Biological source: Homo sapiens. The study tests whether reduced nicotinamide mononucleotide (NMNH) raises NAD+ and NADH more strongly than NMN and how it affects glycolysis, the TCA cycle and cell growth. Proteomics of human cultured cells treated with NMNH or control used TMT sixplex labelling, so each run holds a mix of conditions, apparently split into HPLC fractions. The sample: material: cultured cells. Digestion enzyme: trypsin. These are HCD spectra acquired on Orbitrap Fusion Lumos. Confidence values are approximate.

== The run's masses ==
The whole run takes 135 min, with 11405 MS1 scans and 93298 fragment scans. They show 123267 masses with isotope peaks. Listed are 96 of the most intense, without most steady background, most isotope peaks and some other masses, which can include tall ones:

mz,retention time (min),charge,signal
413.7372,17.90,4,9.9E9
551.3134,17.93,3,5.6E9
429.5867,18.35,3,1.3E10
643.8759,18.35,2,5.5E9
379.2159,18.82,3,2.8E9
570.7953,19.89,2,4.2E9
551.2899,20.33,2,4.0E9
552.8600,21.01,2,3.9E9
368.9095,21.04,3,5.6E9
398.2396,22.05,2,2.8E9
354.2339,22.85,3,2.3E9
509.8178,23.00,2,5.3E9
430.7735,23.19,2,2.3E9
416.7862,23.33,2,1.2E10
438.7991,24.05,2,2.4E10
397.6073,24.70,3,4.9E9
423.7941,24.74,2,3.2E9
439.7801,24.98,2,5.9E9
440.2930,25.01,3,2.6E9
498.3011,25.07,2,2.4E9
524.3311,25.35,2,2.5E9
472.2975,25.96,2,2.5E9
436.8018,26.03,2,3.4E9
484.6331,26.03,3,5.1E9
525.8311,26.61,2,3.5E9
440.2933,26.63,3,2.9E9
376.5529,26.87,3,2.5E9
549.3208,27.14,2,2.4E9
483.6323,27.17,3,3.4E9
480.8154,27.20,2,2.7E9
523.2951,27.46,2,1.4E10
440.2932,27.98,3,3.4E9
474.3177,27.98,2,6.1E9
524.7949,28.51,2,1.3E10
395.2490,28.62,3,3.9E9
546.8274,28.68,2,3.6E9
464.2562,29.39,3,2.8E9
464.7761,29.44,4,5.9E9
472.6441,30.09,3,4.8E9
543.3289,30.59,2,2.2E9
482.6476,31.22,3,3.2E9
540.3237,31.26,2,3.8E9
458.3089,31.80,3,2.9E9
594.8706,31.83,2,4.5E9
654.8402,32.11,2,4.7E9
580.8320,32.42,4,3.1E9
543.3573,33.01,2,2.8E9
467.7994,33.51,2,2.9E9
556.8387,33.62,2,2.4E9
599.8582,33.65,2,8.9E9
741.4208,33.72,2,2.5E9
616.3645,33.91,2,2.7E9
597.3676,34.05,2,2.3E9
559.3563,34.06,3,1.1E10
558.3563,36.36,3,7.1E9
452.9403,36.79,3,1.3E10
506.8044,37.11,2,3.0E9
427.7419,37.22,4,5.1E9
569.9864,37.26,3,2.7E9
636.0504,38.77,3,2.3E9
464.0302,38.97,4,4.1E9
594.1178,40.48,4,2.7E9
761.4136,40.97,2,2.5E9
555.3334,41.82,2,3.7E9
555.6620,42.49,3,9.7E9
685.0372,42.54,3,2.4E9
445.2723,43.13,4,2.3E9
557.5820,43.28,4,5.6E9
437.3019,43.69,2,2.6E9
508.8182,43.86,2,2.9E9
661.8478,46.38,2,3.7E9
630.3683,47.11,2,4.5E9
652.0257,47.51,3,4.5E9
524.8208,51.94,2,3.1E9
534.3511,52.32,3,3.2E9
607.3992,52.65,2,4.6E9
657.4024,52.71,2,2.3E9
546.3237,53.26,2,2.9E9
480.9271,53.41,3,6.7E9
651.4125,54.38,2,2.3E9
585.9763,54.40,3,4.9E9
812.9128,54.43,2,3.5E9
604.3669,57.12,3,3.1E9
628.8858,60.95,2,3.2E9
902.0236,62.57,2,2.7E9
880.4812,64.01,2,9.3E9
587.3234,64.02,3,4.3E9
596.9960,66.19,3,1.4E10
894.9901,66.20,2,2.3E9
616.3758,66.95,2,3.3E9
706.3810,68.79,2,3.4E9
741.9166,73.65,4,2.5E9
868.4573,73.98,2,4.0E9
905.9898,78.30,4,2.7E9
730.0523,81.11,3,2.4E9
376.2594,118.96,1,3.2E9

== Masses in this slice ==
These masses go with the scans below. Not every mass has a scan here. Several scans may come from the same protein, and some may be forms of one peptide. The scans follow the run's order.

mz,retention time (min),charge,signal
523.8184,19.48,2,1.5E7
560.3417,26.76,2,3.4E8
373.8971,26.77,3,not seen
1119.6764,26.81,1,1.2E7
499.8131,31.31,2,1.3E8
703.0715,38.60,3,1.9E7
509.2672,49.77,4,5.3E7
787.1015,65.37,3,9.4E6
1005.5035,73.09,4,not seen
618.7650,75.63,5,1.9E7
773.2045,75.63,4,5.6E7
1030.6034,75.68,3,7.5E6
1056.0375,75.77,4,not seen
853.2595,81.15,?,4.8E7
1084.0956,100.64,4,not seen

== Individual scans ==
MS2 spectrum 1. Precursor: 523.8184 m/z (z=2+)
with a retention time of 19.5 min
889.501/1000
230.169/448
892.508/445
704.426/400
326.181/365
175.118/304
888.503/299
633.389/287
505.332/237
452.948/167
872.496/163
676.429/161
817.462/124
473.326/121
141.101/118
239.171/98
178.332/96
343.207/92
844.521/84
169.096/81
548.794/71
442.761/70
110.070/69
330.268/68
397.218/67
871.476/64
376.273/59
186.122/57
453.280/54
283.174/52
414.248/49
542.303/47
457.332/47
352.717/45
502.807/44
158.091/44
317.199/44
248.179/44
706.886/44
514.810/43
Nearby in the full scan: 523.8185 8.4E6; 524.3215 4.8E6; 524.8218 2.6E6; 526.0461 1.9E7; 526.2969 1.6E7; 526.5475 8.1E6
Candidate sequences: {"K(+229.16)FQAPAR": "very low", "(+229.16)-KFQAPAR": "very low"}
Same sequence; the site is what is uncertain.
Source protein: LIM domain and actin-binding protein 1 (LIMA1, Q9UHB6), if the peptide is right
Peak annotations (top candidate):
tag ion 230.169
b4 704.426
y3-NH3 326.181
y1 175.118
b3 633.389
b2 505.332
a4 676.429
y3 343.207
a1 330.268
y4-NH3 397.218
y4 414.248
y5 542.303
b4²⁺ 352.717
y1-NH3 158.091
precursor-H2O²⁺ 514.810

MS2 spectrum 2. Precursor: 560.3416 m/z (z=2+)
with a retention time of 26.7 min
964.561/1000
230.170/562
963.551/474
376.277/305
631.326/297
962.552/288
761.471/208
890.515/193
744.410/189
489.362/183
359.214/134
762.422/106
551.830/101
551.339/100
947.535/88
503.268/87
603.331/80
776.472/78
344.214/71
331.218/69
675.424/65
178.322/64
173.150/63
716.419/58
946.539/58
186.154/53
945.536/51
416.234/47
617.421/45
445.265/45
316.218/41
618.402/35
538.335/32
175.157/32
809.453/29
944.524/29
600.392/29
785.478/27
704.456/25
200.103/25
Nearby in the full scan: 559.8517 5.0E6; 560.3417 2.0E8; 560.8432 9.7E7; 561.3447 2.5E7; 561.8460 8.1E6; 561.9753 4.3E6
Candidate sequences: {"(+229.16)-ASGGEIK(+229.16)": "fairly high"}
Source protein: LIM domain and actin-binding protein 1 (LIMA1, Q9UHB6)
Peak annotations:
tag ion 230.170
y1 376.277
b5 631.326
b6 744.410
y2 489.362
precursor-NH3²⁺ 551.830
precursor-H2O²⁺ 551.339
a5 603.331
y4 675.424
a6 716.419
b3 445.265
y3 618.402
y3-H2O 600.392

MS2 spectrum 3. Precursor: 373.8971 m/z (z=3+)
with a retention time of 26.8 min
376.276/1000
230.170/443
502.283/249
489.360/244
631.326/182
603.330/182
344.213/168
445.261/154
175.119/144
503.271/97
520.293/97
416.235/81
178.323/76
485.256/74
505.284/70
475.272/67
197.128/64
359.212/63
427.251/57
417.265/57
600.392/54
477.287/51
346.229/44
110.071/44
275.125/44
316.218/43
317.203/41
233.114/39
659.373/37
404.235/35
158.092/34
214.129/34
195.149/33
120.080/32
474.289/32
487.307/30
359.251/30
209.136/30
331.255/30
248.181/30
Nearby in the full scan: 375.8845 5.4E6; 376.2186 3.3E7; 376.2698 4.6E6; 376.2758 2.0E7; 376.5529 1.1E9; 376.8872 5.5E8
The same neutral mass as scan 2, in a different charge state and at about the same time. Shared peaks include scan 2's b3, b5, y1 and y2.
Candidate sequences: {"(+229.16)-ASGGEIK(+229.16)": "fairly high"}
Source protein: LIM domain and actin-binding protein 1 (LIMA1, Q9UHB6)
Peak annotations:
y1 376.276
tag ion 230.170
b4 502.283
y2 489.360
b5 631.326
a5 603.330
b3 445.261
b3-H2O 427.251
a3 417.265
y3-H2O 600.392
a4 474.289
y1-NH3 359.251

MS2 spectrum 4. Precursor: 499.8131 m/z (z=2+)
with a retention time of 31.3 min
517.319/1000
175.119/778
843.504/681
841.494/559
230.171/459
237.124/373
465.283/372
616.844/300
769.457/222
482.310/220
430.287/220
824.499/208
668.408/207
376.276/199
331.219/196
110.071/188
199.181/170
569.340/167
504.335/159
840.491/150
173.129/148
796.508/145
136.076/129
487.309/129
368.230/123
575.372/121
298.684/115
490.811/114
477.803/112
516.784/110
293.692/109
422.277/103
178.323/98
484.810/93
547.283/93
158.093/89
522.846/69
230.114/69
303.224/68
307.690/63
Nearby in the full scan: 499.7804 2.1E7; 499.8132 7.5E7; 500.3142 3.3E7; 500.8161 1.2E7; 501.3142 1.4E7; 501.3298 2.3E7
Candidate sequences: {"(+229.16)-TVSPPIR": "fairly high"}
Source protein: LIM domain and actin-binding protein 1 (LIMA1, Q9UHB6)
Peak annotations:
b3 517.319
y1 175.119
tag ion 230.171
y4-NH3 465.283
y4 482.310
b2 430.287
y6 668.408
b1 331.219
y5 569.340
y3-NH3 368.230
precursor-H2O²⁺ 490.811
y1-NH3 158.093
a1 303.224

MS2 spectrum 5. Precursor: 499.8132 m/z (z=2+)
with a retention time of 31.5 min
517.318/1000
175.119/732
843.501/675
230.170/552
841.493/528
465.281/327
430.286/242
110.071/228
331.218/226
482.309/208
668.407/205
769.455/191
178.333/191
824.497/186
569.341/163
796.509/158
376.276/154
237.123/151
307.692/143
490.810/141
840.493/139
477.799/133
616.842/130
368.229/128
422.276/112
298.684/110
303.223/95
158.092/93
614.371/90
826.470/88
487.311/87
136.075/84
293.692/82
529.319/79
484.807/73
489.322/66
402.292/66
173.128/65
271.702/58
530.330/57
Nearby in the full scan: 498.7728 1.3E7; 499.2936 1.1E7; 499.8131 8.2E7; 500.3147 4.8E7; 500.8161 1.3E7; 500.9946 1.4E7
The same precursor as scan 4 and at about the same time. Shared peaks include that scan's b1, b2, b3, y1, y4, y5 and y6.
Candidate sequences: {"(+229.16)-TVSPPIR": "fairly high"}
Source protein: LIM domain and actin-binding protein 1 (LIMA1, Q9UHB6)
Peak annotations:
b3 517.318
y1 175.119
tag ion 230.170
y4-NH3 465.281
b2 430.286
b1 331.218
y4 482.309
y6 668.407
y5 569.341
precursor-H2O²⁺ 490.810
y3-NH3 368.229
a1 303.223
y1-NH3 158.092
b4 614.371
a3 489.322
a2 402.292

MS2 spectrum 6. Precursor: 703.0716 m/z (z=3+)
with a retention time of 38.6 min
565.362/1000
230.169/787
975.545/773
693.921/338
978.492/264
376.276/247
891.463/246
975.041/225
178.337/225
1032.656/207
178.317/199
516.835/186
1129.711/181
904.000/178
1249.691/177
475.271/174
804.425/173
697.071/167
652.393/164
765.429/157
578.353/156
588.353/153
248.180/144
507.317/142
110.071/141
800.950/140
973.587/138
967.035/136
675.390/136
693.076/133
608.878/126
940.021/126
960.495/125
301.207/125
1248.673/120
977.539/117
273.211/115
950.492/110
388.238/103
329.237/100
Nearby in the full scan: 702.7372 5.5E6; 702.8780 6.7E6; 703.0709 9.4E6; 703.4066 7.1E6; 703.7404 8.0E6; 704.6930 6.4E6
Candidate sequences: {"(+229.16)-ASSLSESSPPK(+229.16)AMK(+229.16)": "high"}
Source protein: LIM domain and actin-binding protein 1 (LIMA1, Q9UHB6)
Peak annotations:
y6²⁺ 565.362
tag ion 230.169
b8 978.492
y1 376.276
b7 891.463
y5 1032.656
y5²⁺ 516.835
y6 1129.711
y13²⁺ 904.000
b3 475.271
b6 804.425
precursor-H2O³⁺ 697.071
y8²⁺ 652.393
b11²⁺ 765.429
y3 578.353
b4 588.353
y2 507.317
b12²⁺ 800.950
b5 675.390
y7²⁺ 608.878
b1 301.207
a1 273.211
a8 950.492
b2 388.238

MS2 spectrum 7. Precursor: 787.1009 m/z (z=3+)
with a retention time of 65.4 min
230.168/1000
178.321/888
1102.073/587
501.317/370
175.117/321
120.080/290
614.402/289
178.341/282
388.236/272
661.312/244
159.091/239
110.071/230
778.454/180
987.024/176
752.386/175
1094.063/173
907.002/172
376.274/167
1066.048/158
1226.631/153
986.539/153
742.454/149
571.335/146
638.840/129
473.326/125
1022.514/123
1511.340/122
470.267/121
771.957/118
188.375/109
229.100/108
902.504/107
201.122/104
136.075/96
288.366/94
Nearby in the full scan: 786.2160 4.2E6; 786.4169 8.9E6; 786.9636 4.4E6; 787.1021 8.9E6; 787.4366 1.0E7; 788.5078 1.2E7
Candidate sequences: {"(+229.16)-SAIIQNVEK(+229.16)QEGGWWR": "high"}
Source protein: 1-phosphatidylinositol 4,5-bisphosphate phosphodiesterase gamma-1 (PLCG1, P19174)
Peak annotations:
tag ion 230.168
b3 501.317
y1 175.117
b4 614.402
b2 388.236
y5 661.312
imm(W) 159.091
y10²⁺ 752.386
b13²⁺ 907.002
b5 742.454
a3 473.326

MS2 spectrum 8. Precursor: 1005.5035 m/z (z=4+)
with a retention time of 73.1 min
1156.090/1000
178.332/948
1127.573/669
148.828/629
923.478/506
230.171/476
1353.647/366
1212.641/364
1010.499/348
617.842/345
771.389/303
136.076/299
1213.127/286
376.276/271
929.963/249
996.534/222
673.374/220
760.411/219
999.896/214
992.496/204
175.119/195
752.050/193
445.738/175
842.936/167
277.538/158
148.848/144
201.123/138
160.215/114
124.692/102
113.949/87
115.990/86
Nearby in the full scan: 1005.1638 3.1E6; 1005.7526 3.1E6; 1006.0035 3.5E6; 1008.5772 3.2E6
Candidate sequences: {"(+229.16)-ISENSYSLDDLEIGPGQLSSSTFDSEK(+229.16)NESRR": "fairly high"}
Source protein: LIM domain and actin-binding protein 1 (LIMA1, Q9UHB6)
Peak annotations:
y19²⁺ 1156.090
y18²⁺ 1127.573
b6 923.478
tag ion 230.171
b10 1353.647
y20²⁺ 1212.641
b7 1010.499
y8²⁺ 617.842
imm(Y) 136.076
y14²⁺ 929.963
b4 673.374
b5 760.411
b7-H2O 992.496
y1 175.119
y18³⁺ 752.050
y12²⁺ 842.936
int(SL) 201.123

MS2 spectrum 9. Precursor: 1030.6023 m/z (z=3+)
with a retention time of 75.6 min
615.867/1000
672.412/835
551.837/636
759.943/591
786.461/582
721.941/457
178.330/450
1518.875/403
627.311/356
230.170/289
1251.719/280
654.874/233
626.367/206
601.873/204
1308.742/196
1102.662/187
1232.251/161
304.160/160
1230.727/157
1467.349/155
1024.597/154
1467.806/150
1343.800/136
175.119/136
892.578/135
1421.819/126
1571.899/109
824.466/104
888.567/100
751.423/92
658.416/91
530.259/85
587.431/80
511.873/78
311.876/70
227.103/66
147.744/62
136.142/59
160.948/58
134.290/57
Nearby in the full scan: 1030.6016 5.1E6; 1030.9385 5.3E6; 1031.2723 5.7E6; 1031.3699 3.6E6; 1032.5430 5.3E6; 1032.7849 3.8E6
Candidate sequences: {"(+229.16)-K(+229.16)MGLVDQLVEPLGPGLK(+229.16)PPEER": "high"}
Source protein: Trifunctional enzyme subunit alpha, mitochondrial (HADHA, P40939)
Peak annotations:
b7²⁺ 615.867
b8²⁺ 672.412
b6²⁺ 551.837
y12²⁺ 759.943
b10²⁺ 786.461
b9²⁺ 721.941
y12 1518.875
y5 627.311
tag ion 230.170
y9 1251.719
y10²⁺ 654.874
y9²⁺ 626.367
y10 1308.742
b6 1102.662
b17²⁺ 1232.251
y2 304.160
b7 1230.727
precursor-H2O³⁺ 1024.597
b8 1343.800
y1 175.119
y11 1421.819
b10 1571.899
y13²⁺ 824.466
b4 888.567
y12-NH3²⁺ 751.423
y4 530.259
b1 587.431
int(EP) 227.103

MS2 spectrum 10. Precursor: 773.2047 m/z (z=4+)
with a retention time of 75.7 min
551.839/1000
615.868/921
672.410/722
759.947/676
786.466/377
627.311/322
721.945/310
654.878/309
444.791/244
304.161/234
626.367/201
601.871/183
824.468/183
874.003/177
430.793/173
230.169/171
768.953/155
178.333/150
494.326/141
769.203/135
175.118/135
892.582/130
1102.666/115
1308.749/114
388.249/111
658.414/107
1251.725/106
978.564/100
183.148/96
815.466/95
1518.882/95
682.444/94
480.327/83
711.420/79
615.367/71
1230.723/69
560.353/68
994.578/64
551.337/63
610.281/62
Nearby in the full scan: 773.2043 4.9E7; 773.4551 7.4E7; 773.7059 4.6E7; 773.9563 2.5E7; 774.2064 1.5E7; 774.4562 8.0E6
The same neutral mass as scan 9, in a different charge state and at about the same time. Shared peaks include scan 9's y5, y9, y9²⁺, y10, y10²⁺, y12, y12²⁺ and y13²⁺.
Candidate sequences: {"(+229.16)-K(+229.16)MGLVDQLVEPLGPGLK(+229.16)PPEER": "high"}
Source protein: Trifunctional enzyme subunit alpha, mitochondrial (HADHA, P40939)
Peak annotations:
b6²⁺ 551.839
b7²⁺ 615.868
b8²⁺ 672.410
y12²⁺ 759.947
b10²⁺ 786.466
y5 627.311
b9²⁺ 721.945
y10²⁺ 654.878
b4²⁺ 444.791
y2 304.161
y9²⁺ 626.367
y13²⁺ 824.468
y14²⁺ 874.003
tag ion 230.169
precursor-NH3⁴⁺ 768.953
b5²⁺ 494.326
precursor-NH3⁴⁺ iso1 769.203
y1 175.118
b6 1102.666
y10 1308.749
b3²⁺ 388.249
y9 1251.725
y13-H2O²⁺ 815.466
y12 1518.882
y11²⁺ 711.420
b7 1230.723
y16²⁺ 994.578
y5-NH3 610.281

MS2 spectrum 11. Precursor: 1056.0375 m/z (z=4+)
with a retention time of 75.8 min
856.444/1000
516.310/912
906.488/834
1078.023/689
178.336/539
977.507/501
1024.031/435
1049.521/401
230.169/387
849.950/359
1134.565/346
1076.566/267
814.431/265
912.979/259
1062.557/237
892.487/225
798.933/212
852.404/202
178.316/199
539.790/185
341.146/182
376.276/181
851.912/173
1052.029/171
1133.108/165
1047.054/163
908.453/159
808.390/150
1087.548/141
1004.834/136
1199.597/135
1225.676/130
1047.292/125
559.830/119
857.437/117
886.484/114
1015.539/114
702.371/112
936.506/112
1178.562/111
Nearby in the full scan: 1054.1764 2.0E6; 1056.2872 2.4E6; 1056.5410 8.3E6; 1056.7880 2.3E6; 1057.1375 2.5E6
Candidate sequences: {"(+229.16)-K(+229.16)ISEN(+0.98)SYSLDDLEIGPGQLSSSTFDSEK(+229.16)NESR": "fairly high"}
Source protein: LIM domain and actin-binding protein 1 (LIMA1, Q9UHB6)
Peak annotations:
b11²⁺ 856.444
b5²⁺ 516.310
y18²⁺ 1078.023
b13²⁺ 977.507
y17²⁺ 1049.521
tag ion 230.169
y19²⁺ 1134.565
b12²⁺ 912.979
b15²⁺ 1062.557
b10²⁺ 798.933
y7²⁺ 539.790
y13²⁺ 851.912
y14²⁺ 908.453
y12²⁺ 808.390
b6²⁺ 559.830

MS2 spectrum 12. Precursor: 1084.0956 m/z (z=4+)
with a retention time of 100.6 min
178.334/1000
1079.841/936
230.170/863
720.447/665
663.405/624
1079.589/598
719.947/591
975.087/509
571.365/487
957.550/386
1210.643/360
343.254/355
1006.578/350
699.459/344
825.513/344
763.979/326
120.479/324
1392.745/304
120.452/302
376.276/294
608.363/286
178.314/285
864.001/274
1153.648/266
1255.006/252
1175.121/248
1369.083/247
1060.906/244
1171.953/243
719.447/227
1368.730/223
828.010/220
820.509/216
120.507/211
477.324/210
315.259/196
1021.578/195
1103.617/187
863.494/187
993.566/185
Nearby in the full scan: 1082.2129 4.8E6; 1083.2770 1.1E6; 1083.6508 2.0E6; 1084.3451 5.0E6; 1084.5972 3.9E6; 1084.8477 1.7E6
Candidate sequences: {"(+229.16)-IIDVVK(+229.16)TGIEQGSDAGYLC(+57.02)ESQK(+229.16)FGELVMTK(+229.16) at M+1": "fairly high"}
Source protein: Trifunctional enzyme subunit alpha, mitochondrial (HADHA, P40939)
Peak annotations:
precursor-NH3⁴⁺ iso1 1079.841
tag ion 230.170
precursor-NH3⁴⁺ 1079.589
b3 571.365
b14²⁺ 957.550
b1 343.254
y7 1006.578
b9²⁺ 699.459
b10²⁺ 763.979
y1 376.276
y3 608.363
y11²⁺ iso1 864.001
y8 1153.648
b11²⁺ 828.010
y5 820.509
y2 477.324
a1 315.259
b16²⁺ 1021.578
y11²⁺ 863.494

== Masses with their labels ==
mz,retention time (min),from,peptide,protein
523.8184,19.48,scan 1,K(+229.16)FQAPAR (only a guess),"LIMA1, if the peptide is right"
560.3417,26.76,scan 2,(+229.16)-ASGGEIK(+229.16),LIMA1
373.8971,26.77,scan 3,(+229.16)-ASGGEIK(+229.16),LIMA1
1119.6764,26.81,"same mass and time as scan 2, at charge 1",(+229.16)-ASGGEIK(+229.16),LIMA1
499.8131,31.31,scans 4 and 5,(+229.16)-TVSPPIR,LIMA1
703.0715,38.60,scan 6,(+229.16)-ASSLSESSPPK(+229.16)AMK(+229.16),LIMA1
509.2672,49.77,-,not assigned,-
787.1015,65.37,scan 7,(+229.16)-SAIIQNVEK(+229.16)QEGGWWR,PLCG1
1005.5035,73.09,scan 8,(+229.16)-ISENSYSLDDLEIGPGQLSSSTFDSEK(+229.16)NESRR,LIMA1
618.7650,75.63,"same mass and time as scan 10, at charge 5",(+229.16)-K(+229.16)MGLVDQLVEPLGPGLK(+229.16)PPEER,HADHA
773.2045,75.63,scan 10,(+229.16)-K(+229.16)MGLVDQLVEPLGPGLK(+229.16)PPEER,HADHA
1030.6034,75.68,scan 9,(+229.16)-K(+229.16)MGLVDQLVEPLGPGLK(+229.16)PPEER,HADHA
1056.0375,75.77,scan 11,(+229.16)-K(+229.16)ISEN(+0.98)SYSLDDLEIGPGQLSSSTFDSEK(+229.16)NESR,LIMA1
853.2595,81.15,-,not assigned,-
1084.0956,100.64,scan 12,(+229.16)-IIDVVK(+229.16)TGIEQGSDAGYLC(+57.02)ESQK(+229.16)FGELVMTK(+229.16) at M+1,HADHA

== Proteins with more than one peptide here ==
- Scans 2, 3, 4, 5, 6, 8 and 11: 5 peptides of LIM domain and actin-binding protein 1 (LIMA1, Q9UHB6). These scans cover residues 223-255, 293-299, 367-380 and 607-613 of its 759 residues. Scan 1 may belong here too.
- Scans 9, 10 and 12: 2 peptides of Trifunctional enzyme subunit alpha, mitochondrial (HADHA, P40939). These scans cover residues 214-235 and 304-334 of its 763 residues.